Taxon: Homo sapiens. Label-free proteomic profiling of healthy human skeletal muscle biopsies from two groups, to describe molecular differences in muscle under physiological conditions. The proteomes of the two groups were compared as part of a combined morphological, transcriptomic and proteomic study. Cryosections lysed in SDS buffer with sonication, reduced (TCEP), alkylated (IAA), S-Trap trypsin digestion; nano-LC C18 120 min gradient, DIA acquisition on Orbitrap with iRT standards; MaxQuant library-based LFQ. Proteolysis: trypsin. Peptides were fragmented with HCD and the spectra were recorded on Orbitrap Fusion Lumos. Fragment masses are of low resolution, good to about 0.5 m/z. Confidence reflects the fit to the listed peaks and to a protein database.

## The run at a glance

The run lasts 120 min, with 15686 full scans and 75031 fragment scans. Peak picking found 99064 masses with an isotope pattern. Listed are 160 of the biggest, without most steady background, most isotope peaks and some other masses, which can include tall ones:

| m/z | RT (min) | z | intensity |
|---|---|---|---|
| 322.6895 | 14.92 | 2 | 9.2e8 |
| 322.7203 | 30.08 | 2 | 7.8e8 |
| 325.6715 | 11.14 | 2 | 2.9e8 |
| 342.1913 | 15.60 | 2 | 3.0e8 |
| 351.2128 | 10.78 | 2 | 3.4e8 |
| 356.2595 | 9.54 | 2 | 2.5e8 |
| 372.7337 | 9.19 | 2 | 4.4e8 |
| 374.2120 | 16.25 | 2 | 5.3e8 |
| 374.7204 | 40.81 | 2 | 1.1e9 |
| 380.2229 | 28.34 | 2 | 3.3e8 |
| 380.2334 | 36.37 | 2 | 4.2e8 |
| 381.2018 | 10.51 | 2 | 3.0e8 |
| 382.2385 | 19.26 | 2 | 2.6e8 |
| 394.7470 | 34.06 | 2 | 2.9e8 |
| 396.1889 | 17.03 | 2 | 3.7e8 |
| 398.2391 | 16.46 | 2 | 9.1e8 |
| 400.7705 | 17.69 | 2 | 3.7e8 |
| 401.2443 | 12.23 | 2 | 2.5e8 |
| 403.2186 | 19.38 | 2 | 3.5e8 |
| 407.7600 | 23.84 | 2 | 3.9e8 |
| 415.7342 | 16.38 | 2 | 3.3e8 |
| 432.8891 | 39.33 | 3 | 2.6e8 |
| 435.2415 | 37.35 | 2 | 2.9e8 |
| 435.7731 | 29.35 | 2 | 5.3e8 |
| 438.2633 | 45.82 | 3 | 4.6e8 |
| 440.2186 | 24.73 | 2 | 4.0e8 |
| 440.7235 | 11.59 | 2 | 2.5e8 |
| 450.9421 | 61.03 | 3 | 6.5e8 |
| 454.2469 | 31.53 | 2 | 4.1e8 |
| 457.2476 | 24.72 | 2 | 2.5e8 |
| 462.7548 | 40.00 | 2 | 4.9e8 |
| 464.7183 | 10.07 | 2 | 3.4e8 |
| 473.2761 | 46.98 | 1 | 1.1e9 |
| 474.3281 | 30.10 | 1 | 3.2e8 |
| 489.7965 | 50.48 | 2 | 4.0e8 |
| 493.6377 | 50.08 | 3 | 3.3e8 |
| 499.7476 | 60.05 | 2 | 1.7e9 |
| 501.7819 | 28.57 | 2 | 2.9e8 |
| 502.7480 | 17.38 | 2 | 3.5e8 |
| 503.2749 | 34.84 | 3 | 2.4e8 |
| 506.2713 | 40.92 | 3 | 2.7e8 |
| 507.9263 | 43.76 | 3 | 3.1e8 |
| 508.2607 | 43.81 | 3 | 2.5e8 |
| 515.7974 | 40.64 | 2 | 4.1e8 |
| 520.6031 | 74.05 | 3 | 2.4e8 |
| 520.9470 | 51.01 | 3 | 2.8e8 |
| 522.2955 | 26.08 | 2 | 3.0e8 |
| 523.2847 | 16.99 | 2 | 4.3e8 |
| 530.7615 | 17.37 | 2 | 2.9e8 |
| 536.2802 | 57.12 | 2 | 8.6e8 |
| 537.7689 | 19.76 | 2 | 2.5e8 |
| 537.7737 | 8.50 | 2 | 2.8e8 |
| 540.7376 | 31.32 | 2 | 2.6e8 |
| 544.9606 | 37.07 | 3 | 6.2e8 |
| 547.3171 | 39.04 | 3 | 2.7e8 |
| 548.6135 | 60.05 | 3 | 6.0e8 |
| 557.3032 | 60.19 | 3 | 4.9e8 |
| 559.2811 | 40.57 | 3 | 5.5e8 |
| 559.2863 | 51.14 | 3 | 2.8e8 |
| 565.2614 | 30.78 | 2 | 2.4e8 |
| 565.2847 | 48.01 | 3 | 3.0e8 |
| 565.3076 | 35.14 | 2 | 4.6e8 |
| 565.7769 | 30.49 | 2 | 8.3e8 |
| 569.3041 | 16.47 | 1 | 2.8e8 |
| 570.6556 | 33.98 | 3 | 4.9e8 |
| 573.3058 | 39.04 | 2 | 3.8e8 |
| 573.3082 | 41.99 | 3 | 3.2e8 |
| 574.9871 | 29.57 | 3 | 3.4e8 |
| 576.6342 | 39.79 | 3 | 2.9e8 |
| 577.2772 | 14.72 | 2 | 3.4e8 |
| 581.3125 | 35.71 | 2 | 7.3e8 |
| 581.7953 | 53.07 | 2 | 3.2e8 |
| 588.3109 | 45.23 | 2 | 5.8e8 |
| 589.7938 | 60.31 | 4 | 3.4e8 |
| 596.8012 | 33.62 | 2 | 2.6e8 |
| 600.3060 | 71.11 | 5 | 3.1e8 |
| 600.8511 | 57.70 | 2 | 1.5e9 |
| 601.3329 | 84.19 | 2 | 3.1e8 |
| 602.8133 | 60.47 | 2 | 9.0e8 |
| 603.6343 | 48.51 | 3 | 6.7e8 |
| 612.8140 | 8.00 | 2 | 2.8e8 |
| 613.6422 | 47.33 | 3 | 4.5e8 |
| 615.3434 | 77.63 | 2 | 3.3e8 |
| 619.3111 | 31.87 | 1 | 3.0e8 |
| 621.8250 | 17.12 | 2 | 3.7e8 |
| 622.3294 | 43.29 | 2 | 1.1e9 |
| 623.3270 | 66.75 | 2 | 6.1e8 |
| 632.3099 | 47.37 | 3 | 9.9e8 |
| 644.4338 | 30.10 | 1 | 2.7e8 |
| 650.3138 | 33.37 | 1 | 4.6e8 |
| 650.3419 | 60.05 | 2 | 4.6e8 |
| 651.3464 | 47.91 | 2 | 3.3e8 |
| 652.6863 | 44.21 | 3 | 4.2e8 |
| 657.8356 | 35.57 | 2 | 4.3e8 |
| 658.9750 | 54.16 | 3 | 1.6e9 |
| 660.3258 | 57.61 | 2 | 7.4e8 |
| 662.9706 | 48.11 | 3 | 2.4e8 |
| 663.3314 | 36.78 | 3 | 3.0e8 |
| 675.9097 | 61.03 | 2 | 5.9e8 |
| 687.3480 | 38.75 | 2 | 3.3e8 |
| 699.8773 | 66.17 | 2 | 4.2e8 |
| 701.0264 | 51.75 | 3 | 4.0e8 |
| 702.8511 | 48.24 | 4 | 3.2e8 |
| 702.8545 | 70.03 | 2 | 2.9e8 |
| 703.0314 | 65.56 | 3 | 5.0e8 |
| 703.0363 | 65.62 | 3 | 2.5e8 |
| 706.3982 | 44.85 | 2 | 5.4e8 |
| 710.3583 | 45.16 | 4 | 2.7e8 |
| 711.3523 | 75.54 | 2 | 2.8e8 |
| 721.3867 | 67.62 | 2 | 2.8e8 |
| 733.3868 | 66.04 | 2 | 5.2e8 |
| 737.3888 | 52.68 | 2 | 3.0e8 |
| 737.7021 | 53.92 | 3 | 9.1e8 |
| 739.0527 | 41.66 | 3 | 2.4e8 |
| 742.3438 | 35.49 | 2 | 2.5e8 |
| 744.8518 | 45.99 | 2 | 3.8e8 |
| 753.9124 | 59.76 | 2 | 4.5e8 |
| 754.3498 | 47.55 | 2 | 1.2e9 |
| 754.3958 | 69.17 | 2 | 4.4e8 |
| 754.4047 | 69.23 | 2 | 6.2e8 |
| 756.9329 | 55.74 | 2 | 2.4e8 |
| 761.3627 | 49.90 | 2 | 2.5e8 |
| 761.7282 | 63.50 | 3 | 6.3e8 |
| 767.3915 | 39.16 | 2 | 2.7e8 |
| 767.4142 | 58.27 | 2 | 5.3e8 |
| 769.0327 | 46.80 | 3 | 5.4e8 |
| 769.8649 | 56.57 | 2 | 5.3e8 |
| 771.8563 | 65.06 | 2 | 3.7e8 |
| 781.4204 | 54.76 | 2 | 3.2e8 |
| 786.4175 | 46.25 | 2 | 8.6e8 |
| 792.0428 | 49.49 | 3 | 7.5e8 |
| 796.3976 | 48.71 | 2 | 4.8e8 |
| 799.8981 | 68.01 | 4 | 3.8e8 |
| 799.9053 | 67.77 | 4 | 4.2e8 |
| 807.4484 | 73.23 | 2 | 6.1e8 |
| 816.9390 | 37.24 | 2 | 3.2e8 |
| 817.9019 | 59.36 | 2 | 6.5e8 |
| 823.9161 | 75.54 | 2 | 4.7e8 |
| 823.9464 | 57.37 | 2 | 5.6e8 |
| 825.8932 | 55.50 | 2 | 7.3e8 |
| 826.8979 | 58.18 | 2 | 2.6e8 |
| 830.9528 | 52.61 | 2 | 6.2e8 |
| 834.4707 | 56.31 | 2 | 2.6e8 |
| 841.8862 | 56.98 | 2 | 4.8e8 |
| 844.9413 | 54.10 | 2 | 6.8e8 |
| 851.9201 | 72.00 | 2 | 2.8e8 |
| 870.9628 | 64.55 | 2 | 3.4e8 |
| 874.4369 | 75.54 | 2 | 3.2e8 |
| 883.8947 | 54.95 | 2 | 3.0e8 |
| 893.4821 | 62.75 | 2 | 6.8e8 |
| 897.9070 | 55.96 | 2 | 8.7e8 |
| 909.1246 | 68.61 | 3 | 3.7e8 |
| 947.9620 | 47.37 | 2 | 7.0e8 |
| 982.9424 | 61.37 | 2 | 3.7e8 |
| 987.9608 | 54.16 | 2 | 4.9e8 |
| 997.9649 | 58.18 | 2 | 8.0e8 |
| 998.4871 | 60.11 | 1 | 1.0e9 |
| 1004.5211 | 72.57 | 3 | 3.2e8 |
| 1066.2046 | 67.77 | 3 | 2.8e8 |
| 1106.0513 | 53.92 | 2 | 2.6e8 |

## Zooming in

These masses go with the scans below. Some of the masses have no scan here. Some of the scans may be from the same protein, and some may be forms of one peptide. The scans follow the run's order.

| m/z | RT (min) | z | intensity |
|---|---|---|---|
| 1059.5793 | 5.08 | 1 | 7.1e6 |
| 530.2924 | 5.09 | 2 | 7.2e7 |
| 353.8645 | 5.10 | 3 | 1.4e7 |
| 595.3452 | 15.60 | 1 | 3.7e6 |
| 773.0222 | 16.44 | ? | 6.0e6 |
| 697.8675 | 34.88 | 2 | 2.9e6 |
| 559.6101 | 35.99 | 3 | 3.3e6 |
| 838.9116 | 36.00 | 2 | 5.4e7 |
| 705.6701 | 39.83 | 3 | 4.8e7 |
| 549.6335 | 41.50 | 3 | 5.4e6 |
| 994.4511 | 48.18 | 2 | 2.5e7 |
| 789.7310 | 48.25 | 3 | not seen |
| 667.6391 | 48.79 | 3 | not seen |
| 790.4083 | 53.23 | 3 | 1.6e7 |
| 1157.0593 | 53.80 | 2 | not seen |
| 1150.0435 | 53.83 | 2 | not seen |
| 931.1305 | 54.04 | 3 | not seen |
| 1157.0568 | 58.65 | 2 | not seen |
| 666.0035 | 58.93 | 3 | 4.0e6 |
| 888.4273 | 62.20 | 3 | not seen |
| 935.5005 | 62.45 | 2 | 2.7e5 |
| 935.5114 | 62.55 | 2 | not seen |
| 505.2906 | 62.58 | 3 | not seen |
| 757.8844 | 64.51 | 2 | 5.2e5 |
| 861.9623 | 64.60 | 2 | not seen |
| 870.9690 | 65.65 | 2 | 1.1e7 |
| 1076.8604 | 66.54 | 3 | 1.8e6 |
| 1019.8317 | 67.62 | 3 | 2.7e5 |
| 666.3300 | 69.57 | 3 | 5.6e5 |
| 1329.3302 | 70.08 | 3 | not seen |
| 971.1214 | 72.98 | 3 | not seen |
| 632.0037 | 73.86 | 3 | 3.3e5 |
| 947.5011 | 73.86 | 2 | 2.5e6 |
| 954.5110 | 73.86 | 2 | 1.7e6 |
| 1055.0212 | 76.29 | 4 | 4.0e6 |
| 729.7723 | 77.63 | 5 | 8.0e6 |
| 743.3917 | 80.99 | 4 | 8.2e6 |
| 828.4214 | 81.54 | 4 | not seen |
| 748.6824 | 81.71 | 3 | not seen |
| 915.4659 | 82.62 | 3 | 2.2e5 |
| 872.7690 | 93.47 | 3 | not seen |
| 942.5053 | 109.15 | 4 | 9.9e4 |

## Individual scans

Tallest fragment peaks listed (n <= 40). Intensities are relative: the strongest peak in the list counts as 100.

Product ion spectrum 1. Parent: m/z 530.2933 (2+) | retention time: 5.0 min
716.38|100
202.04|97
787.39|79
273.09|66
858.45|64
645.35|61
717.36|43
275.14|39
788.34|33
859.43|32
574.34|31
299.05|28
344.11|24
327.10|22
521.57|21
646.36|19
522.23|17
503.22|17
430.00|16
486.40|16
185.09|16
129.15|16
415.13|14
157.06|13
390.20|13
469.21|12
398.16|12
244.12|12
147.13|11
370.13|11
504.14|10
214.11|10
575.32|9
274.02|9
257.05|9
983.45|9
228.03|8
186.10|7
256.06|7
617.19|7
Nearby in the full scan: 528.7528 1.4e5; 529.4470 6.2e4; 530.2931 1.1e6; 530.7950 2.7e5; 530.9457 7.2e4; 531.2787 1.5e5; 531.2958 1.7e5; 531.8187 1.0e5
Leading candidate: SNAAAAALDKK
Certainty: confident
Alternatives: none
Assignments:
129.15 y1-H2O
147.13 y1
185.09 b2-NH3
202.04 b2
256.06 b3-NH3
273.09 b3
275.14 y2
327.10 b4-NH3
344.11 b4
390.20 y3
398.16 b5-NH3
415.13 b5
430.00 y9^2
469.21 b6-NH3
503.22 y4
521.57 parent-H2O^2
522.23 parent-NH3^2
574.34 y5
575.32 y5 13C
645.35 y6
646.36 y6 13C
716.38 y7
717.36 y7 13C
787.39 y8
788.34 y8 13C
858.45 y9
859.43 y9 13C

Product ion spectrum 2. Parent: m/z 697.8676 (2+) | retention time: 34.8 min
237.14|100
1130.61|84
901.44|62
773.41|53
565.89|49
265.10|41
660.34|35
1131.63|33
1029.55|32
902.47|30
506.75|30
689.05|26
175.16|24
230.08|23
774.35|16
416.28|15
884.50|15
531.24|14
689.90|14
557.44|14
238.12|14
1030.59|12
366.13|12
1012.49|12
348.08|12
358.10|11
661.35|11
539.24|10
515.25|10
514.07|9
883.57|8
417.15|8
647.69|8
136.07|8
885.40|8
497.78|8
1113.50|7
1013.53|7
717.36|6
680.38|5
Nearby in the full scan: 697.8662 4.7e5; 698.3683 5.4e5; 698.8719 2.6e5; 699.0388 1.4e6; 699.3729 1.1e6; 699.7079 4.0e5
Leading candidate: TYTQQLEDLKR
Certainty: confident
Alternatives: none
Assignments:
136.07 imm Y
175.16 y1
237.14 a2
265.10 b2
348.08 b3-H2O
366.13 b3
416.28 y3
515.25 y8^2
531.24 y4
565.89 y9^2
647.69 y10^2
660.34 y5
661.35 y5 13C
689.05 parent-H2O^2
717.36 b6-H2O
773.41 y6
774.35 y6 13C
883.57 y7-H2O
884.50 y7-NH3
885.40 y7-NH3 13C
901.44 y7
902.47 y7 13C
1012.49 y8-NH3
1013.53 y8-NH3 13C
1029.55 y8
1030.59 y8 13C
1113.50 y9-NH3
1130.61 y9
1131.63 y9 13C

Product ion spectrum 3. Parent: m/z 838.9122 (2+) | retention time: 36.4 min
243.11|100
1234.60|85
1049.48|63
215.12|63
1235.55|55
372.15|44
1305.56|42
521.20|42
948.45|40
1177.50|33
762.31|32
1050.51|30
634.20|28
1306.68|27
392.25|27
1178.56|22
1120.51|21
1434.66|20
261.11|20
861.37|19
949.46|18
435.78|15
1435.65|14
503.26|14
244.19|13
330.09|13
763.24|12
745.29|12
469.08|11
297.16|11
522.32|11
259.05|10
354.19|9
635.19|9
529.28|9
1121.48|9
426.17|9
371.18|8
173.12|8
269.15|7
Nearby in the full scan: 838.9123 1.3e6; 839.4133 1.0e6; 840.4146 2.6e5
Leading candidate: LEEAGGATSVQIEMNK
Certainty: confident
Alternatives: none
Assignments:
215.12 a2
243.11 b2
261.11 y2
354.19 b3-H2O
372.15 b3
392.25 y3
426.17 b4-NH3
503.26 y4-H2O
521.20 y4
522.32 y4 13C
529.28 a6
634.20 y5
635.19 y5 13C
745.29 y6-NH3
762.31 y6
763.24 y6 13C
861.37 y7
948.45 y8
949.46 y8 13C
1049.48 y9
1050.51 y9 13C
1120.51 y10
1121.48 y10 13C
1177.50 y11
1178.56 y11 13C
1234.60 y12
1235.55 y12 13C
1305.56 y13
1306.68 y13 13C
1434.66 y14
1435.65 y14 13C

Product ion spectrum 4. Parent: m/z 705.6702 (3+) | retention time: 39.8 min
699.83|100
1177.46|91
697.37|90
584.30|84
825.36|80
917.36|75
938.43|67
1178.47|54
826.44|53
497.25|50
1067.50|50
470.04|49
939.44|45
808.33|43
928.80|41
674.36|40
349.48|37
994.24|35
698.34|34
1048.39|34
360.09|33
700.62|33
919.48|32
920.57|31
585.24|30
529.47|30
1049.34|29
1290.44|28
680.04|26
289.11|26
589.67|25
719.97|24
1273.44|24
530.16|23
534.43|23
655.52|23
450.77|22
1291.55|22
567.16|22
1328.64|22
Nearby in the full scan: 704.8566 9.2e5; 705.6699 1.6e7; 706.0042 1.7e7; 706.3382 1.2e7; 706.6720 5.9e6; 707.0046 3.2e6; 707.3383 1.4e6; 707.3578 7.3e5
Leading candidate: KMEGDLNEMEIQLSHANR
Certainty: confident
Alternatives: none
Assignments:
289.11 y2
360.09 y3
497.25 y4
534.43 y9^2
567.16 y5-NH3
584.30 y5
585.24 y5 13C
589.67 b10^2
655.52 y11-H2O^2
674.36 b6
697.37 y6
698.34 y6 13C
699.83 parent-H2O^3
825.36 y7
826.44 y7 13C
917.36 b8
928.80 y16^2
938.43 y8
939.44 y8 13C
994.24 y17^2
1048.39 b9
1067.50 y9
1177.46 b10
1178.47 b10 13C
1290.44 b11
1291.55 b11 13C

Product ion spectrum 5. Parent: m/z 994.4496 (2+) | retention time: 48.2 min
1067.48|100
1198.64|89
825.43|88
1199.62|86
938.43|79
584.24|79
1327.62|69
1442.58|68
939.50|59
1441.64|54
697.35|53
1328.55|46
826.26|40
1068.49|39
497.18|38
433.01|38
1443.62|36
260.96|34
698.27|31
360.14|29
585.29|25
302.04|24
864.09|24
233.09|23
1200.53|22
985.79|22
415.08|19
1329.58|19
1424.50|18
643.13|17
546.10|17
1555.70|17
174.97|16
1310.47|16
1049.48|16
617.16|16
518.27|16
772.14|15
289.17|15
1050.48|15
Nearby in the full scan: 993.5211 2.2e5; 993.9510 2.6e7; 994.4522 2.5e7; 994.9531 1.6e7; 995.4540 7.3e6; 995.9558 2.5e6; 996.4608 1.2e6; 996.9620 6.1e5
Leading candidate: MEGDLNEMEIQLSHANR picked at isotope +1
Certainty: tentative
Alternatives: MEGDLN[Deamidated]EMEIQLSHANR [doubtful]; MEGDLNEMEIQ[Deamidated]LSHANR [doubtful]
Assignments (first sequence):
174.97 y1
233.09 a2
260.96 b2
289.17 y2
360.14 y3
415.08 b4-H2O
433.01 b4
497.18 y4
518.27 a5
546.10 b5
584.24 y5
585.29 y5 13C
643.13 b6-NH3
697.35 y6
698.27 y6 13C
772.14 b7-NH3
825.43 y7
826.26 y7 13C
864.09 y15^2
938.43 y8
939.50 y8 13C
985.79 parent-NH3^2
1049.48 y9-H2O or b9
1067.48 y9
1068.49 y9 13C
1198.64 y10
1310.47 y11-NH3
1327.62 y11
1328.55 y11 13C
1441.64 y12

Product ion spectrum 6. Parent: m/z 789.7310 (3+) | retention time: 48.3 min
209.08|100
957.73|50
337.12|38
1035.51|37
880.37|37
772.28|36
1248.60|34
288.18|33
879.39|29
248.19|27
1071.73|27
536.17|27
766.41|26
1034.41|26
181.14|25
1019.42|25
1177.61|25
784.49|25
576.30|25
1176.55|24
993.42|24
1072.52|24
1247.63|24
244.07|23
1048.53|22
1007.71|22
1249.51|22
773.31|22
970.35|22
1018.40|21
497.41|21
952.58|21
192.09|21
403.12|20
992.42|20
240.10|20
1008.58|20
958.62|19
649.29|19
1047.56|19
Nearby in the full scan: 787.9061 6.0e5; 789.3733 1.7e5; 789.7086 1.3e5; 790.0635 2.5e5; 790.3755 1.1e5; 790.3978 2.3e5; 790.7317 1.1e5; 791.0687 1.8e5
Leading candidate: AHQQALDDLQAEEDKVNTLTK
Certainty: confident
Alternatives: none
Assignments:
181.14 y3^2 or a2
209.08 b2
248.19 y2
337.12 b3
536.17 b5
576.30 y5
649.29 b6
766.41 y20^3
879.39 b8
992.42 b9
1047.56 y9
1176.55 y10
1247.63 y11

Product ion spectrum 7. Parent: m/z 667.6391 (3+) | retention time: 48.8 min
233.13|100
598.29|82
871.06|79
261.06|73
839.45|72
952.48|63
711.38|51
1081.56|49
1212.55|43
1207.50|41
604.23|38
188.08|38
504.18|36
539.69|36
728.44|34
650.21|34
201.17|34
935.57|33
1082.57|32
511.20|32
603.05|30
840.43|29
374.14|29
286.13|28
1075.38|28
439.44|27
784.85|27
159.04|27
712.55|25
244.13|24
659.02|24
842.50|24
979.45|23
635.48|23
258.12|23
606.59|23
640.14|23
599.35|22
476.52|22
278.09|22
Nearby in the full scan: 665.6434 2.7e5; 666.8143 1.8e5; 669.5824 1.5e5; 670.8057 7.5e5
Leading candidate: MEGDLNEMEIQLSHANR[Methyl]
Certainty: fairly confident
Alternatives: none
Assignments:
233.13 a2
261.06 b2
286.13 y2-NH3
374.14 y3
476.52 y8^2
511.20 y4
598.29 y5
599.35 y5 13C
606.59 y10^2
711.38 y6
712.55 y6 13C
728.44 y12^2
784.85 y13^2
839.45 y7
840.43 y7 13C
842.50 y14^2
871.06 y15^2
935.57 y16^2
952.48 y8
1081.56 y9
1082.57 y9 13C
1212.55 y10

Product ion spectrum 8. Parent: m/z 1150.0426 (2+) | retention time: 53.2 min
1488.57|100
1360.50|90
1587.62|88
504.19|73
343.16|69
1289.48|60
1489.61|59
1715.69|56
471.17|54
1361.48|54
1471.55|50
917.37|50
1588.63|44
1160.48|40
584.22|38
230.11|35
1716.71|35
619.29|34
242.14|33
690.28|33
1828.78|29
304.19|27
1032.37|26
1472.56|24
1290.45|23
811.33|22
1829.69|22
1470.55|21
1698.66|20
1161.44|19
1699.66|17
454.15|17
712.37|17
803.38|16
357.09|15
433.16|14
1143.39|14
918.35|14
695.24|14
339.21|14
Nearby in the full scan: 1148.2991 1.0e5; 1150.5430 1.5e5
Leading candidate: NDLQLQVQAEQDNLADAEER
Certainty: confident
Alternatives: none
Assignments:
230.11 b2
304.19 y2
343.16 b3
433.16 y3
454.15 b4-NH3
471.17 b4
504.19 y4
584.22 b5
619.29 y5
690.28 y6
695.24 b6-NH3
712.37 b6
803.38 y7
811.33 b7
917.37 y8
918.35 y8 13C
1032.37 y9
1143.39 y10-NH3
1160.48 y10
1161.44 y10 13C
1289.48 y11
1290.45 y11 13C
1360.50 y12
1361.48 y12 13C
1470.55 y13-H2O
1471.55 y13-NH3
1472.56 y13-NH3 13C
1488.57 y13
1489.61 y13 13C
1587.62 y14
1588.63 y14 13C
1698.66 y15-NH3
1699.66 y15-NH3 13C
1715.69 y15
1716.71 y15 13C
1828.78 y16
1829.69 y16 13C

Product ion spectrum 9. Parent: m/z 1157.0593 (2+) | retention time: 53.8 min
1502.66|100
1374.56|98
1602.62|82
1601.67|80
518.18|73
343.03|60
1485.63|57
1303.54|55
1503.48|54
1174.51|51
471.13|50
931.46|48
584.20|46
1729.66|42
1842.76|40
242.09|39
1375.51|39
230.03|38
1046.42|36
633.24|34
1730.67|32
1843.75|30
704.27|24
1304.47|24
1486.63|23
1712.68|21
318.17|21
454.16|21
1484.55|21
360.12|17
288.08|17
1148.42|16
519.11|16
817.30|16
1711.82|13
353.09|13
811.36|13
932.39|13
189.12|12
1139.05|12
Relative to scan 8, the neutral mass is about 14.03 Da heavier. Shared peaks include that scan's b2, b3, b4, b5 and b7. Shifted by that mass: that scan's y2 to 318.17, y4 to 518.18, y5 to 633.24, y6 to 704.27, y7 to 817.30.
Leading candidate: NDLQLQVQAEQDNLADAEER[Methyl]
Certainty: leaning
Alternatives: NDLQLQVQAEQDNLADAEE[Methyl]R [doubtful]
Positional isomers that this scan does not fully resolve.
Assignments (first sequence):
189.12 y1
230.03 b2
318.17 y2
343.03 b3
454.16 b4-NH3
471.13 b4
518.18 y4
519.11 y4 13C
584.20 b5
633.24 y5
704.27 y6
811.36 b7
817.30 y7
931.46 y8
932.39 y8 13C
1046.42 y9
1174.51 y10
1303.54 y11
1304.47 y11 13C
1374.56 y12
1375.51 y12 13C
1484.55 y13-H2O
1485.63 y13-NH3
1486.63 y13-NH3 13C
1502.66 y13
1503.48 y13 13C
1601.67 y14
1602.62 y14 13C
1711.82 y15-H2O
1712.68 y15-NH3
1729.66 y15
1730.67 y15 13C
1842.76 y16
1843.75 y16 13C

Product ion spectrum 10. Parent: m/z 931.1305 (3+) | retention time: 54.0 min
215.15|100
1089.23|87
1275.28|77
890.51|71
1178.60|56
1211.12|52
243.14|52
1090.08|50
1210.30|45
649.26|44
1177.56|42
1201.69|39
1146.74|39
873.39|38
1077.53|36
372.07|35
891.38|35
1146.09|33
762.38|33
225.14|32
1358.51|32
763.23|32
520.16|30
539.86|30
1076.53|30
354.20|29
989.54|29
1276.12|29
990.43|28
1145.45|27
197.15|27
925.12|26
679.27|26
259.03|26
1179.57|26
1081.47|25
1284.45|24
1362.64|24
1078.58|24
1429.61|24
Leading candidate: ELEEISERLEEAGGATSVQIEMNKK picked at isotope +1
Certainty: leaning
Alternatives: none
Assignments:
215.15 a2
243.14 b2
354.20 b3-H2O
372.07 b3
520.16 y4
649.26 y5
679.27 b11^2
762.38 y6
873.39 y7-NH3
890.51 y7
891.38 y7 13C
925.12 parent-H2O^3
989.54 y8
1076.53 y9
1081.47 b9-H2O
1089.23 y20^2
1145.45 y21^2
1177.56 y10
1201.69 b22^2
1210.30 y22^2
1362.64 y13

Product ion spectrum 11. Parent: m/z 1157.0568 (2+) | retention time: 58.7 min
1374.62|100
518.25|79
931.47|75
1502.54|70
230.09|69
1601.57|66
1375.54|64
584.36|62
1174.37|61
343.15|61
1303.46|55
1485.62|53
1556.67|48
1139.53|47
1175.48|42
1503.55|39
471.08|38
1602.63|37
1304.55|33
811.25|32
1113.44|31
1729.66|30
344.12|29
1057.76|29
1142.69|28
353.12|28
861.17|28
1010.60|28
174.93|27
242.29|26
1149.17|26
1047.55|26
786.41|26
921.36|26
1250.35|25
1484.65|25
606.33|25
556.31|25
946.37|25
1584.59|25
Leading candidate: NDLQLQVQAEQDNLADAE[Methyl]ER
Certainty: tentative
Alternatives: NDLQLQVQAEQDNLADAEE[Methyl]R [tentative]
Positional isomers that this scan does not fully resolve.
Assignments (first sequence):
174.93 y1
230.09 b2
343.15 b3
471.08 b4
518.25 y4
556.31 a5
584.36 b5
811.25 b7
921.36 b8-H2O
931.47 y8
1010.60 b9
1139.53 b10
1174.37 y10
1175.48 y10 13C
1250.35 b11-NH3
1303.46 y11
1304.55 y11 13C
1374.62 y12
1375.54 y12 13C
1484.65 y13-H2O
1502.54 y13
1503.55 y13 13C
1584.59 y14-NH3
1601.57 y14
1602.63 y14 13C
1729.66 y15

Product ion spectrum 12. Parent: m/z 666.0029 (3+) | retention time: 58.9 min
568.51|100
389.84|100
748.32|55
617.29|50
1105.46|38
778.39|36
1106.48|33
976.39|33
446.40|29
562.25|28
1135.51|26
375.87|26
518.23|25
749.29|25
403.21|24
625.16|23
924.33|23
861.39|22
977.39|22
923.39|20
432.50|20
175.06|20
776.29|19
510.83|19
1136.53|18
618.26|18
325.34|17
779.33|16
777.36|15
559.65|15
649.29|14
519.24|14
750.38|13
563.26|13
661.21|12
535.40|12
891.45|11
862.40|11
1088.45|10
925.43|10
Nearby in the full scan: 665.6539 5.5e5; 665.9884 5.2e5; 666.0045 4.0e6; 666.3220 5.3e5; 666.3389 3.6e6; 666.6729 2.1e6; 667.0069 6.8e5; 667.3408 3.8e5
Leading candidate: HRLQNEIEDLMVDVER
Certainty: confident
Alternatives: none
Assignments:
175.06 y1
325.34 b5^2
389.84 b6^2
403.21 y3
446.40 b7^2
510.83 b8^2
518.23 y4
535.40 b4
568.51 b9^2
617.29 y5
618.26 y5 13C
625.16 b10^2
649.29 b5
748.32 y6
749.29 y6 13C
778.39 b6
779.33 b6 13C
861.39 y7
862.40 y7 13C
891.45 b7
976.39 y8
977.39 y8 13C
1088.45 y9-NH3
1105.46 y9
1106.48 y9 13C
1135.51 b9
1136.53 b9 13C

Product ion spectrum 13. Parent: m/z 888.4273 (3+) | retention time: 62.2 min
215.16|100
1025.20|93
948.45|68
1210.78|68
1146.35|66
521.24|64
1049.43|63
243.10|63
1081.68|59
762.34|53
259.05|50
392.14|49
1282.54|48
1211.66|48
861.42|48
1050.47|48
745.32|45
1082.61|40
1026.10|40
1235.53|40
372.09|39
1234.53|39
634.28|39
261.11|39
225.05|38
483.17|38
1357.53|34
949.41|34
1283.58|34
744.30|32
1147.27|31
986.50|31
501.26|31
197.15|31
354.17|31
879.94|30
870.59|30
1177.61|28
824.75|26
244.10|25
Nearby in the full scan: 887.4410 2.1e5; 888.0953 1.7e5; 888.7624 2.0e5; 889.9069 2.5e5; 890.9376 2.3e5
Leading candidate: ELEEISERLEEAGGATSVQIEMNK picked at isotope +1
Certainty: leaning
Alternatives: none
Assignments:
215.16 a2
225.05 b2-H2O
243.10 b2
261.11 y2
354.17 b3-H2O
372.09 b3
392.14 y3
483.17 b4-H2O
501.26 b4
521.24 y4
634.28 y5
762.34 y6
861.42 y7
948.45 y8
949.41 y8 13C
986.50 b8
1025.20 y19^2
1049.43 y9
1050.47 y9 13C
1081.68 y20^2
1146.35 y21^2
1177.61 y11
1210.78 y22^2
1234.53 y12
1357.53 b11

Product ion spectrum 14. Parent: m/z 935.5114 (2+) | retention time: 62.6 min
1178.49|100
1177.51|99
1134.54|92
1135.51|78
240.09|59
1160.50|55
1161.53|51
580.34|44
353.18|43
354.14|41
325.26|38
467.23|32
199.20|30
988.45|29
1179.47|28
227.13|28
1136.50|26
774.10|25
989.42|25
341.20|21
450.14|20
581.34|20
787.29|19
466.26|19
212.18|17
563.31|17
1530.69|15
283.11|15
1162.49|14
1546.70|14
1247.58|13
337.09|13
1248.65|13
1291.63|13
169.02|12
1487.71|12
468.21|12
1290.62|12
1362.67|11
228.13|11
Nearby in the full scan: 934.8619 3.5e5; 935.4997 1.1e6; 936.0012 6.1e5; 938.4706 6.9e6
Leading candidate: ILNPAAIPEGQ[Deamidated]FIDSRK
Certainty: doubtful
Alternatives: none
Assignments:
199.20 a2
227.13 b2
341.20 b3
467.23 y8-H2O^2
563.31 b6-NH3
580.34 b6
581.34 b6 13C
1160.50 y10-NH3
1161.53 y10-NH3 13C
1177.51 y10
1290.62 y11

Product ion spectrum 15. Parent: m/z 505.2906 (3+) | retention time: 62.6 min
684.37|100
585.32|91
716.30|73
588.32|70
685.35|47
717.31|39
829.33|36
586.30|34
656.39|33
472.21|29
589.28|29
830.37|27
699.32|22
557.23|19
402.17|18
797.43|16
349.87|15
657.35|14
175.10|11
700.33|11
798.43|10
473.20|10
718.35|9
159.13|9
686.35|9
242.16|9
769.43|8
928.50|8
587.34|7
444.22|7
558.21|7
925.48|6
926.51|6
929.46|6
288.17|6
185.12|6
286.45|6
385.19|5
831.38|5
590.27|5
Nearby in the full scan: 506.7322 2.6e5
Leading candidate: RDSLLVIQ[Deamidated]WNIR
Certainty: leaning
Alternatives: RDSLLVIQWNIR picked at isotope +1 [doubtful]
A deamidated peptide is hard to tell from a heavier isotope of the unmodified one.
Assignments (first sequence):
159.13 imm W
175.10 y1
288.17 y2
385.19 y3-NH3
402.17 y3
444.22 a4
472.21 b4
473.20 b4 13C
557.23 b9^2 or a5
585.32 b5
586.30 b5 13C
588.32 y4
589.28 y4 13C
684.37 b6
685.35 b6 13C
699.32 y5-H2O
717.31 y5
718.35 y5 13C
797.43 b7
798.43 b7 13C
926.51 b8

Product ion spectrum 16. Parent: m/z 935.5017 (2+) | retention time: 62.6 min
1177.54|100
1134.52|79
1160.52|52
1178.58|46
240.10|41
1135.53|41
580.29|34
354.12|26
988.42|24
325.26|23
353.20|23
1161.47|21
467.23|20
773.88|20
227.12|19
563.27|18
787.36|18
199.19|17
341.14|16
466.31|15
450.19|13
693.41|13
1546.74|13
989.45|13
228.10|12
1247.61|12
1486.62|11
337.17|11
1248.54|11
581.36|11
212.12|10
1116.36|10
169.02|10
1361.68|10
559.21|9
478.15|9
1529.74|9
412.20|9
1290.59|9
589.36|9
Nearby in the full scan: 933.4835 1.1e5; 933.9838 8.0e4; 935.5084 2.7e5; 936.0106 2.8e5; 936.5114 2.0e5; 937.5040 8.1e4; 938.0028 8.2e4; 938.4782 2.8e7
Leading candidate: ILNPAAIPEGQ[Deamidated]FIDSRK
Certainty: doubtful
Alternatives: ILNPAAIPEGQFIDSR[Deamidated]K [doubtful]
Positional isomers that this scan does not fully resolve.
Assignments (first sequence):
199.19 a2
227.12 b2
341.14 b3
467.23 y8-H2O^2
563.27 b6-NH3
580.29 b6
581.36 b6 13C
589.36 y10^2
693.41 b7
1160.52 y10-NH3
1161.47 y10-NH3 13C
1177.54 y10
1178.58 y10 13C
1290.59 y11
1361.68 y12
1529.74 y14

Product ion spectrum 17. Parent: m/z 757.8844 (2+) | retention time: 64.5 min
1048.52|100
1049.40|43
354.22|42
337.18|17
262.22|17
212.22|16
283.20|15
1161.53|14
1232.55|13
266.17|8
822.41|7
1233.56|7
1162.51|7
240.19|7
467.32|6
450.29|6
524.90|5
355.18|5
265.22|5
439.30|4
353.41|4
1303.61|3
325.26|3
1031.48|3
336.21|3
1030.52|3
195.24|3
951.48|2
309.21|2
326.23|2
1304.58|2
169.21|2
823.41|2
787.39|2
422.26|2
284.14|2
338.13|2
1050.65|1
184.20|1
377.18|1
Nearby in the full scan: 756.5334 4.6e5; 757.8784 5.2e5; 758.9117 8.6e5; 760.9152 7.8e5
Leading candidate: NPAAIPEGQFIDSR
Certainty: confident
Alternatives: none
Assignments:
184.20 a2
195.24 b2-NH3
212.22 b2
262.22 y2
265.22 b3-H2O
266.17 b3-NH3
283.20 b3
336.21 b4-H2O
337.18 b4-NH3
354.22 b4
355.18 b4 13C
377.18 y3
439.30 a5
450.29 b5-NH3
467.32 b5
524.90 y9^2
822.41 y7
823.41 y7 13C
951.48 y8
1030.52 y9-H2O
1031.48 y9-NH3
1048.52 y9
1049.40 y9 13C
1161.53 y10
1162.51 y10 13C
1232.55 y11
1233.56 y11 13C
1303.61 y12
1304.58 y12 13C

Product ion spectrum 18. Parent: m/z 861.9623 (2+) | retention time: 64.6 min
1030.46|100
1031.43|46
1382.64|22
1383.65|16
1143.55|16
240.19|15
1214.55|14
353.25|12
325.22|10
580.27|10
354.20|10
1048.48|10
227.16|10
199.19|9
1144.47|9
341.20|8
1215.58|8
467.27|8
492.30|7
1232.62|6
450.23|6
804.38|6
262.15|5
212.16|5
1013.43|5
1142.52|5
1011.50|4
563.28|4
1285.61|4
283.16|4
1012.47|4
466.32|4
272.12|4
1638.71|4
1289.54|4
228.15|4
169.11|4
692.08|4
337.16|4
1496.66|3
Leading candidate: no peptide assigned

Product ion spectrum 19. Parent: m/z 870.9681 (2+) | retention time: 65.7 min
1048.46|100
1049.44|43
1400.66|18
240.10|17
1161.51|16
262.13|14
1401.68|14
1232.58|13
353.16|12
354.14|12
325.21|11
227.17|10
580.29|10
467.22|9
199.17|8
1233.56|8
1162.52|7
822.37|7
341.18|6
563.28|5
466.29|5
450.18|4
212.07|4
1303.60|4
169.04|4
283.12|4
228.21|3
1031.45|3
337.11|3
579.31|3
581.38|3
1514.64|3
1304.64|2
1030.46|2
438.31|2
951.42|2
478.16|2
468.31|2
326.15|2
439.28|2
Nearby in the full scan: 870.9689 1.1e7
Compared with scan 17, the neutral mass is about 226.17 Da heavier. Shared peaks include scan 17's y2, y7, y8, y9, y10, y11 and y12. Shifted by that mass: that scan's b2 to 438.31 (b4 here), b4 to 580.29 (b6 here).
Leading candidate: ILNPAAIPEGQFIDSR
Certainty: confident
Alternatives: none
Assignments:
199.17 a2
227.17 b2
262.13 y2
341.18 b3
438.31 b4
467.22 y8-H2O^2
563.28 b6-NH3
580.29 b6
822.37 y7
951.42 y8
1030.46 y9-H2O
1031.45 y9-NH3
1048.46 y9
1049.44 y9 13C
1161.51 y10
1162.52 y10 13C
1232.58 y11
1303.60 y12
1304.64 y12 13C
1400.66 y13
1401.68 y13 13C
1514.64 y14

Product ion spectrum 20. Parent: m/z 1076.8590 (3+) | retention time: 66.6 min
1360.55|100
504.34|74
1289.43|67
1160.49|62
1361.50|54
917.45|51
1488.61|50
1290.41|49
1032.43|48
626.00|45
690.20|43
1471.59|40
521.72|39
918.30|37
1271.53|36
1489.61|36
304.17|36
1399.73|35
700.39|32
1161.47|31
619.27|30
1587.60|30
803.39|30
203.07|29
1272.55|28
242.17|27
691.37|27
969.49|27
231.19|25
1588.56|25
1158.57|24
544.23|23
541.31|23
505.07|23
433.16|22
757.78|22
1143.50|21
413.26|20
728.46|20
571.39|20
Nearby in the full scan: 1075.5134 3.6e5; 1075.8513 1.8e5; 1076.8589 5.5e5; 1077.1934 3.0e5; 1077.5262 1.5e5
Leading candidate: MVSLLQEKNDLQLQ[Deamidated]VQAEQDNLADAEER
Certainty: doubtful
Alternatives: MVSLLQEKNDLQLQVQ[Deamidated]AEQDNLADAEER [doubtful]; MVSLLQEKNDLQLQVQAEQ[Deamidated]DNLADAEER [doubtful]; MVSLLQEKNDLQ[Deamidated]LQVQAEQDNLADAEER [doubtful]
Positional isomers that this scan does not fully resolve.
Assignments (first sequence):
203.07 a2
231.19 b2
304.17 y2
413.26 b4-H2O
433.16 y3
504.34 y4
544.23 b5
619.27 y5
690.20 y6
700.39 b12^2
803.39 y7
917.45 y8
918.30 y8 13C
1032.43 y9
1143.50 y10-NH3
1158.57 b10
1160.49 y10
1161.47 y10 13C
1271.53 b11 or y11-H2O
1289.43 y11
1290.41 y11 13C
1360.55 y12
1361.50 y12 13C
1399.73 b12 or y24^2
1471.59 y13-NH3
1488.61 y13
1489.61 y13 13C
1587.60 y14
1588.56 y14 13C

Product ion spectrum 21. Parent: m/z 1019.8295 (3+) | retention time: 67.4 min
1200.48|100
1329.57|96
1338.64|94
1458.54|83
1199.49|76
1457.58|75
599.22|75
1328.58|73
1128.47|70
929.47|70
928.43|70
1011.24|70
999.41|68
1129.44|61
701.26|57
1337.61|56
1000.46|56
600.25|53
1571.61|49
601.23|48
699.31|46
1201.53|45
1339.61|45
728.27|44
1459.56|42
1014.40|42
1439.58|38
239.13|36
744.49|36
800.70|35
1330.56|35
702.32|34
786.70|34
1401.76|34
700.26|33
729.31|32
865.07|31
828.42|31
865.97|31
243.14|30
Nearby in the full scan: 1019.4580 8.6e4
Leading candidate: KQLEAEKMELQSALEEAEASLEHEEGK picked at isotope +1
Certainty: tentative
Alternatives: KQ[Deamidated]LEAEKMELQSALEEAEASLEHEEGK [doubtful]
Assignments (first sequence):
239.13 b2-H2O
599.22 y5
699.31 b6
728.27 y6
786.70 y21^3
800.70 b14^2
865.07 b15^2 or y16^2
928.43 y8
999.41 y9
1128.47 y10
1129.44 y10 13C
1199.49 y11
1200.48 b10
1201.53 b10 13C
1328.58 y12
1457.58 y13
1458.54 y13 13C

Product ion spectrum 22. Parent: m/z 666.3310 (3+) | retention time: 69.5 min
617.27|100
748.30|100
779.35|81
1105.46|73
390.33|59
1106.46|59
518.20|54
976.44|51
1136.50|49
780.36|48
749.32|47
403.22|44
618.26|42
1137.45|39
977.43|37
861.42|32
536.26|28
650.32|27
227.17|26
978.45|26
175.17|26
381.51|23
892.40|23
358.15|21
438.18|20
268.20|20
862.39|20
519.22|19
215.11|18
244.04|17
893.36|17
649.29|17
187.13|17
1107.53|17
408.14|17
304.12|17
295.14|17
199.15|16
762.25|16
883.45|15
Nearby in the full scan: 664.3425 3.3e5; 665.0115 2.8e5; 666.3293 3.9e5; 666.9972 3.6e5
Against scan 12, the neutral mass is about 0.98 Da heavier. The peaks in common include that scan's y1, y3, y4, y5, y6, y7, y8 and y9.
Leading candidate: HR[Deamidated]LQNEIEDLMVDVER
Certainty: fairly confident
Alternatives: none
Assignments:
175.17 y1
295.14 b2
304.12 y2
390.33 b6^2
403.22 y3
408.14 b3
518.20 y4
536.26 b4
617.27 y5
618.26 y5 13C
650.32 b5
748.30 y6
749.32 y6 13C
762.25 b6-NH3
779.35 b6
780.36 b6 13C
861.42 y7
862.39 y7 13C
892.40 b7
976.44 y8
977.43 y8 13C
1105.46 y9
1106.46 y9 13C
1136.50 b9
1137.45 b9 13C

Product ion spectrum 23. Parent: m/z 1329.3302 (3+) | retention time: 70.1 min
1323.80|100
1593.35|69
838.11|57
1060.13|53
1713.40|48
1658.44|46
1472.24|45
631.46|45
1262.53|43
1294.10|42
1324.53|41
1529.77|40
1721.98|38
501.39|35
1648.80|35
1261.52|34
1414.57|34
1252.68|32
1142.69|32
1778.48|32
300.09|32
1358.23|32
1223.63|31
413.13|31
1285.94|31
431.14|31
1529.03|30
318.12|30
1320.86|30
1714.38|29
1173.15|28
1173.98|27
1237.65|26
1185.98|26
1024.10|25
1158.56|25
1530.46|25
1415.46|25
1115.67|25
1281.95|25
Leading candidate: MVSLLQEKNDLQLQ[Deamidated]VQAEQDNLADAEERC[Carbamidomethyl]DQLIK
Certainty: doubtful
Alternatives: MVSLLQEKNDLQLQVQAEQ[Deamidated]DNLADAEERC[Carbamidomethyl]DQLIK [doubtful]; MVSLLQEKNDLQLQVQAEQDN[Deamidated]LADAEERC[Carbamidomethyl]DQLIK [doubtful]; MVSLLQEKNDLQLQVQ[Deamidated]AEQDNLADAEERC[Carbamidomethyl]DQLIK [doubtful]
Positional isomers that this scan does not fully resolve.
Assignments (first sequence):
300.09 b3-H2O
318.12 b3
413.13 b4-H2O
431.14 b4
501.39 y4
631.46 y10^2
838.11 y14^2
1024.10 y17^2
1158.56 b10
1173.15 y20^2
1185.98 y30^3
1223.63 y31^3
1237.65 y21^2
1252.68 y32^3
1261.52 y10
1285.94 y33^3
1294.10 y22^2
1358.23 y23^2
1414.57 y24^2
1472.24 y25^2
1529.03 y26^2
1593.35 y27^2
1721.98 y29^2
1778.48 y30^2

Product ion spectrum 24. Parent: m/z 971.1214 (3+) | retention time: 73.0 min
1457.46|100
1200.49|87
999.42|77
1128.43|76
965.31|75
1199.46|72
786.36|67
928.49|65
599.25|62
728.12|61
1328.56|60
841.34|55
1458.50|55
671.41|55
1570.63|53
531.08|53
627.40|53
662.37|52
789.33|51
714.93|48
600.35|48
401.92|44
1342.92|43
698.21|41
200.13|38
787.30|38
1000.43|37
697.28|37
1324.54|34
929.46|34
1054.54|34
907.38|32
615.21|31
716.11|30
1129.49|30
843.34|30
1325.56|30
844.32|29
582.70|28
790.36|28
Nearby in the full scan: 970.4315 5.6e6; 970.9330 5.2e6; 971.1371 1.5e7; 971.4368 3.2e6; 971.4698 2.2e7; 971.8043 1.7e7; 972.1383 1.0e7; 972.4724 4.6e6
Leading candidate: QLEAEKMELQ[Ammonia-loss]SALEEAEASLEHEEGK
Certainty: doubtful
Alternatives: none
Assignments:
599.25 y5
671.41 b12^2
728.12 y6 or b13^2
786.36 y14^2
841.34 y7
928.49 y8 or y25^3
965.31 parent-H2O^3
999.42 y9
1000.43 y9 13C
1128.43 y10
1129.49 y10 13C
1199.46 y11
1324.54 b12-NH3
1325.56 b12-NH3 13C
1328.56 y12
1457.46 y13
1458.50 y13 13C
1570.63 y14

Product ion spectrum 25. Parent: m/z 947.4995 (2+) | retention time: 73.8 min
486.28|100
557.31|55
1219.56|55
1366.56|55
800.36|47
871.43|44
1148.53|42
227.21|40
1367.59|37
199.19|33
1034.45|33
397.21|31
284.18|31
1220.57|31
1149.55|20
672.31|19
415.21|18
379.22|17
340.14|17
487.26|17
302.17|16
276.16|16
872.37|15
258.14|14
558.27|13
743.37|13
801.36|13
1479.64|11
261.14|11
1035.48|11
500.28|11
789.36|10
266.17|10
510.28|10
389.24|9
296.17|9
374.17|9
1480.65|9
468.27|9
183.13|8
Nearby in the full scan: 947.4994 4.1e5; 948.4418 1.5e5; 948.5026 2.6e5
Leading candidate: LLSTLFANYAGADAPIEK
Certainty: confident
Alternatives: none
Assignments:
199.19 a2
227.21 b2
258.14 y2-H2O
276.16 y2
296.17 b3-H2O
389.24 y3
397.21 b4-H2O
415.21 b4
468.27 y4-H2O
486.28 y4
487.26 y4 13C
500.28 a5
510.28 b5-H2O
557.31 y5
558.27 y5 13C
672.31 y6
743.37 y7
800.36 y8
801.36 y8 13C
871.43 y9
872.37 y9 13C
1034.45 y10
1035.48 y10 13C
1148.53 y11
1149.55 y11 13C
1219.56 y12
1220.57 y12 13C
1366.56 y13
1367.59 y13 13C
1479.64 y14
1480.65 y14 13C

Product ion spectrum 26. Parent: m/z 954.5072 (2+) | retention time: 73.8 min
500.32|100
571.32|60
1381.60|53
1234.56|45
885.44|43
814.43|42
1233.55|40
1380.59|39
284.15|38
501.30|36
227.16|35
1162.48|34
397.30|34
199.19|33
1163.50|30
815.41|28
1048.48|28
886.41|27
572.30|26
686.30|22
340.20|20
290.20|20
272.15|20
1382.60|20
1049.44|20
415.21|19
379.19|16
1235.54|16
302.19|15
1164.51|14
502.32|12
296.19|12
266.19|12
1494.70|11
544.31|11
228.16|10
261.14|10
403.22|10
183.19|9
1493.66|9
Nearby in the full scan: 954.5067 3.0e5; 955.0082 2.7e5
Against scan 25, this peptide measures about 14.02 Da heavier. The peaks in common include that scan's b2 and b4. Moved by the same mass: that scan's y2 to 290.20, y3 to 403.22, y4 to 500.32, y5 to 571.32, y6 to 686.30.
Leading candidate: LLSTLFANYAGADAPIE[Methyl]K
Certainty: leaning
Alternatives: LLSTLFANYAGADAPIEK[Methyl] [doubtful]
Positional isomers that this scan does not fully resolve.
Assignments (first sequence):
199.19 a2
227.16 b2
272.15 y2-H2O
290.20 y2
296.19 b3-H2O
397.30 b4-H2O
403.22 y3
415.21 b4
500.32 y4
501.30 y4 13C
571.32 y5
572.30 y5 13C
686.30 y6
814.43 y8
815.41 y8 13C
885.44 y9
886.41 y9 13C
1048.48 y10
1049.44 y10 13C
1162.48 y11
1163.50 y11 13C
1233.55 y12
1380.59 y13
1493.66 y14

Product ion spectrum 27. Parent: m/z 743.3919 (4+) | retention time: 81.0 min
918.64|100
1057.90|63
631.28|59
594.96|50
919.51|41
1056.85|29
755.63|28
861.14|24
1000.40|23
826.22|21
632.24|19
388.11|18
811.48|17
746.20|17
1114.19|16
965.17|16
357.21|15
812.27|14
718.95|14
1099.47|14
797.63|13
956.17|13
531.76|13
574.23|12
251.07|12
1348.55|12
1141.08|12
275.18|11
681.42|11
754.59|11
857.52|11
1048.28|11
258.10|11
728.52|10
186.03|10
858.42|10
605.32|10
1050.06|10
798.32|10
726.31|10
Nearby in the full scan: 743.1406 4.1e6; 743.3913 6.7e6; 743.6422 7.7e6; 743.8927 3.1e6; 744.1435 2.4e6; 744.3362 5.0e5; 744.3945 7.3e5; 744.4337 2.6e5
Leading candidate: GKPEAHFSLIHYAGIVDYN[Deamidated]IIGWLQK
Certainty: leaning
Alternatives: none
Assignments:
186.03 b2
258.10 y2-NH3
275.18 y2
388.11 y3
574.23 y4
631.28 y5
632.24 y5 13C
726.31 b13^2 or y6-H2O
811.48 b15^2
857.52 y7
861.14 b16^2
918.64 b17^2
1000.40 b18^2
1050.06 y18-H2O^2
1057.90 b19^2
1114.19 b20^2
1348.55 b24^2

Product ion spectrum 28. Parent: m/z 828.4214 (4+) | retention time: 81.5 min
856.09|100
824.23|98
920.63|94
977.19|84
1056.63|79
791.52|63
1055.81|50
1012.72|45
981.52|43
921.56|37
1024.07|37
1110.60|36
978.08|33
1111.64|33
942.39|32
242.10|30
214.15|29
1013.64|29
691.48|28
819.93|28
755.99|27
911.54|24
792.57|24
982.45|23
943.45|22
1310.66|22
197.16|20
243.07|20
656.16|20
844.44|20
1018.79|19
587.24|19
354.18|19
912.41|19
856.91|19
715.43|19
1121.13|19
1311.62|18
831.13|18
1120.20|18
Leading candidate: QLEAEKMELQSALEEAEASLEHEEGKILR
Certainty: confident
Alternatives: none
Assignments:
214.15 a2
242.10 b2
354.18 b3-NH3
656.16 y11^2
691.48 y12^2
715.43 y6
755.99 y13^2
791.52 y14^2
824.23 parent-H2O^4
844.44 y7
856.09 y15^2
911.54 y16-H2O^2
920.63 y16^2
942.39 b8-NH3
943.45 b8-NH3 13C
977.19 y17^2
981.52 y8
982.45 y8 13C
1012.72 y18^2
1024.07 y27^3
1055.81 y19^2 or y28-H2O^3
1110.60 y9
1120.20 y20^2
1310.66 y11
1311.62 y11 13C

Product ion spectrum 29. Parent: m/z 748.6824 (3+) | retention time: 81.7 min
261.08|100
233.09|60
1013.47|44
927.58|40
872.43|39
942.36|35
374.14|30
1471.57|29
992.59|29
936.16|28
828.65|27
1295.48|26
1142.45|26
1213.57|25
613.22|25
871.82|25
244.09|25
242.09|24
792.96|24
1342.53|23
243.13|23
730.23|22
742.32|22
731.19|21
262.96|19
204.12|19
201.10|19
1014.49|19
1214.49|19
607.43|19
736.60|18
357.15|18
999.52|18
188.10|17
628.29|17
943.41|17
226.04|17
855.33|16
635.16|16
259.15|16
Leading candidate: MELQSALEEAEASLEHE[Methyl]EGK
Certainty: tentative
Alternatives: MELQSALEEAEASLEHEE[Methyl]GK [tentative]
Positional isomers that this scan does not fully resolve.
Assignments (first sequence):
204.12 y2
233.09 a2
261.08 b2
374.14 b3
607.43 y11^2 or b11-H2O^2
613.22 y5
736.60 y13^2
742.32 y6
792.96 y14^2
828.65 y15^2
855.33 y7
871.82 y16^2
936.16 y17^2
942.36 y8
943.41 y8 13C
992.59 y18^2
1013.47 y9
1014.49 y9 13C
1142.45 y10
1213.57 y11
1214.49 y11 13C
1342.53 y12
1471.57 y13

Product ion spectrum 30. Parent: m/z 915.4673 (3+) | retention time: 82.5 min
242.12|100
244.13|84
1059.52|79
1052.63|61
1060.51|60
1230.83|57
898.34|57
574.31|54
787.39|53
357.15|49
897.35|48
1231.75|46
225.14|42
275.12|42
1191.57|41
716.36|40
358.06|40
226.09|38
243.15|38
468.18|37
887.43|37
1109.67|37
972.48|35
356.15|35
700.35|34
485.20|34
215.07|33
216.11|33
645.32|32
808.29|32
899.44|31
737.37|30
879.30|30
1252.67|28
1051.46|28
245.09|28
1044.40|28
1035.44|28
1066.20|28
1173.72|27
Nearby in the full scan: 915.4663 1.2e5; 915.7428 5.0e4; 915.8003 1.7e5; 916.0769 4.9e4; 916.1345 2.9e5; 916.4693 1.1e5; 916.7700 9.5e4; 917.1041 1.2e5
Relative to scan 1, the neutral mass is about 1684.81 Da heavier. Shared peaks include that scan's y2, y5, y6, y7 and y8.
Leading candidate: LQNEIEDLMVDVER[Deamidated]SNAAAAALDKK
Certainty: fairly confident
Alternatives: none
Assignments:
242.12 b2
275.12 y2
356.15 b3
468.18 b4-NH3
485.20 b4
574.31 y5
645.32 y6
700.35 b12^2
716.36 y7
787.39 y8
972.48 y10
1059.52 y11
1060.51 y11 13C

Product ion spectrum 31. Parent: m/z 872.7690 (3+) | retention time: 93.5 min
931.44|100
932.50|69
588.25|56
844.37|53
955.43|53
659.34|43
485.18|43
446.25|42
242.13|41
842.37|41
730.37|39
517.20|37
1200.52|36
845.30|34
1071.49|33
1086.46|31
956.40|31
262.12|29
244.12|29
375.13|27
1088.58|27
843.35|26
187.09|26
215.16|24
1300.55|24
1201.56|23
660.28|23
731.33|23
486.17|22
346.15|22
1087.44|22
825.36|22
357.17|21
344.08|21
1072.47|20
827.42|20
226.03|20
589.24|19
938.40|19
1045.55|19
Compared with scan 30, this peptide measures about 128.09 Da lighter. Recurring here: that scan's b2 and b4. Shifted by that mass: scan 30's y5 to 446.25 (y4 here), y6 to 517.20 (y5 here), y7 to 588.25 (y6 here), y8 to 659.34 (y7 here), y10 to 844.37 (y9 here).
Leading candidate: LQNEIEDLMVDVER[Deamidated]SNAAAAALDK
Certainty: fairly confident
Alternatives: none
Assignments:
242.13 b2
244.12 y2-H2O
262.12 y2
357.17 y3-H2O
375.13 y3
446.25 y4
485.18 b4
517.20 y5
588.25 y6
589.24 y6 13C
659.34 y7
660.28 y7 13C
730.37 y8
731.33 y8 13C
825.36 b7-NH3
827.42 y9-NH3
842.37 b7
844.37 y9
845.30 y9 13C
931.44 y10
932.50 y10 13C
938.40 b8-NH3
955.43 b8
956.40 b8 13C
1071.49 y11-NH3
1072.47 y11-NH3 13C
1086.46 b9
1087.44 b9 13C
1088.58 y11
1300.55 b11

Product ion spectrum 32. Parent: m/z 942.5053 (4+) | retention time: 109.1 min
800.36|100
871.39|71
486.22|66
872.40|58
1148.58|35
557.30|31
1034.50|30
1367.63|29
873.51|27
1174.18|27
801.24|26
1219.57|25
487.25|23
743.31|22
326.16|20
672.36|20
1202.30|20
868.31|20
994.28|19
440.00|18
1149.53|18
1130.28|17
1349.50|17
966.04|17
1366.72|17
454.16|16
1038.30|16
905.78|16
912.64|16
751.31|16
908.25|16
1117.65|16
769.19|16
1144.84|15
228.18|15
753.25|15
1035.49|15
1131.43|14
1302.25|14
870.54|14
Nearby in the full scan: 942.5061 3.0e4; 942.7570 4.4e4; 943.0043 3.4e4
Leading candidate: DPLNETVVGLYQKSSLKLLSTLFANYAGADAPIEK picked at isotope +1
Certainty: fairly confident
Alternatives: none
Assignments:
326.16 b3
486.22 y4
487.25 y4 13C
557.30 y5
672.36 y6
743.31 y7
751.31 b7-H2O
800.36 y8
801.24 y8 13C
868.31 b8
871.39 y9
966.04 b26^3
1034.50 y10
1035.49 y10 13C
1148.58 y11
1149.53 y11 13C
1219.57 y12
1366.72 y13 or b25^2

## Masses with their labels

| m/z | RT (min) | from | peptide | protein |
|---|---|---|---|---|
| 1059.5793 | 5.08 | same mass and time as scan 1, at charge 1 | SNAAAAALDKK | MYH7 (or a close relative) |
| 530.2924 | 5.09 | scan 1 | SNAAAAALDKK | MYH7 (or a close relative) |
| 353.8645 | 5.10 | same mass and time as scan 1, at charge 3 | SNAAAAALDKK | MYH7 (or a close relative) |
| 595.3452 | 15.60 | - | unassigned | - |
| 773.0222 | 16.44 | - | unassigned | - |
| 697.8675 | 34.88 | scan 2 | TYTQQLEDLKR | MYH7 |
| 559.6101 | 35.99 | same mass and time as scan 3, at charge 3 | LEEAGGATSVQIEMNK | MYH7 (or a close relative) |
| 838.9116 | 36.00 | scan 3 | LEEAGGATSVQIEMNK | MYH7 (or a close relative) |
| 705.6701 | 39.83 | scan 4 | KMEGDLNEMEIQLSHANR | MYH7 (or a close relative) |
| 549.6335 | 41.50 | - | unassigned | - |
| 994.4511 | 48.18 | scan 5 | MEGDLNEMEIQLSHANR picked at isotope +1 (modification uncertain) | MYH7 (or a close relative) |
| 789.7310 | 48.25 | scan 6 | AHQQALDDLQAEEDKVNTLTK | MYH7 |
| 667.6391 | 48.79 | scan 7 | MEGDLNEMEIQLSHANR[Methyl] | MYH7 (or a close relative) |
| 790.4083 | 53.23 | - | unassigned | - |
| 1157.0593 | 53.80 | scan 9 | NDLQLQVQAEQDNLADAEER[Methyl] (site uncertain) | MYH7 |
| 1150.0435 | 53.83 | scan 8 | NDLQLQVQAEQDNLADAEER | MYH7 |
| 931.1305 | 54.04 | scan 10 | ELEEISERLEEAGGATSVQIEMNKK picked at isotope +1 (uncertain) | MYH7 (or a close relative), if the peptide is right |
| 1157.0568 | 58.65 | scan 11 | NDLQLQVQAEQDNLADAE[Methyl]ER (site uncertain) | MYH7 |
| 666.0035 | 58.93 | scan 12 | HRLQNEIEDLMVDVER | MYH7 (or a close relative) |
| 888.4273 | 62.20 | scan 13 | ELEEISERLEEAGGATSVQIEMNK picked at isotope +1 (uncertain) | MYH7 (or a close relative), if the peptide is right |
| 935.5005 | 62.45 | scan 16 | ILNPAAIPEGQ[Deamidated]FIDSRK (only a guess) | MYH7, if the peptide is right |
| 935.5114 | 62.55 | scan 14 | ILNPAAIPEGQ[Deamidated]FIDSRK (only a guess) | MYH7, if the peptide is right |
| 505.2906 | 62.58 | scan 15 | RDSLLVIQ[Deamidated]WNIR (uncertain) | MYH7 |
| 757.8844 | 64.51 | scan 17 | NPAAIPEGQFIDSR | MYH7 |
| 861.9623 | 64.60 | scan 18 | unassigned | - |
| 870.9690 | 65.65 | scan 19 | ILNPAAIPEGQFIDSR | MYH7 |
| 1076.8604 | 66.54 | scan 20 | MVSLLQEKNDLQLQ[Deamidated]VQAEQDNLADAEER (site uncertain) | MYH7 |
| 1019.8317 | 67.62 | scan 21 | KQLEAEKMELQSALEEAEASLEHEEGK picked at isotope +1 (only a guess) | MYH7, if the peptide is right |
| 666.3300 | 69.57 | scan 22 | HR[Deamidated]LQNEIEDLMVDVER | MYH7 (or a close relative) |
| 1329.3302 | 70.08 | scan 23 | MVSLLQEKNDLQLQ[Deamidated]VQAEQDNLADAEERC[Carbamidomethyl]DQLIK (only a guess) | MYH7, if the peptide is right |
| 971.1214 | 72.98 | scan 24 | QLEAEKMELQ[Ammonia-loss]SALEEAEASLEHEEGK (only a guess) | MYH7, if the peptide is right |
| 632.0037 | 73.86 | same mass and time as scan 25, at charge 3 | LLSTLFANYAGADAPIEK | MYH7 |
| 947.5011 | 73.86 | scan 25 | LLSTLFANYAGADAPIEK | MYH7 |
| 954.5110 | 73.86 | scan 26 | LLSTLFANYAGADAPIE[Methyl]K (site uncertain) | MYH7 |
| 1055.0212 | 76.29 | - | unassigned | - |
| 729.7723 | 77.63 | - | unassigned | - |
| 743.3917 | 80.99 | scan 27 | GKPEAHFSLIHYAGIVDYN[Deamidated]IIGWLQK (uncertain) | MYH7, if the peptide is right |
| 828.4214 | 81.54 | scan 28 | QLEAEKMELQSALEEAEASLEHEEGKILR | MYH7 |
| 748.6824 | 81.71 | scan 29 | MELQSALEEAEASLEHE[Methyl]EGK (site uncertain) | MYH7 |
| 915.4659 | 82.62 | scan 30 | LQNEIEDLMVDVER[Deamidated]SNAAAAALDKK | MYH7 (or a close relative) |
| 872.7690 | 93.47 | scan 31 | LQNEIEDLMVDVER[Deamidated]SNAAAAALDK | MYH7 (or a close relative) |
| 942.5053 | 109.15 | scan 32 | DPLNETVVGLYQKSSLKLLSTLFANYAGADAPIEK picked at isotope +1 | MYH7 |

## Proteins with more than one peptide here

- Scans 1, 2, 3, 4, 5, 6, 7, 8, 9, 11, 12, 15, 17, 19, 20, 22, 25, 26, 28, 29, 30, 31 and 32: 18 peptides of Myosin-7 (MYH7, P12883). These scans cover residues 599-633, 724-739, 808-819, 877-904, 1002-1022, 1150-1165, 1307-1317, 1419-1445, 1532-1560 and 1617-1634 of its 1935 residues. 7 of the peptides could also come from a close relative. Scans 10, 13, 14, 16, 21, 23, 24 and 27 may belong here too.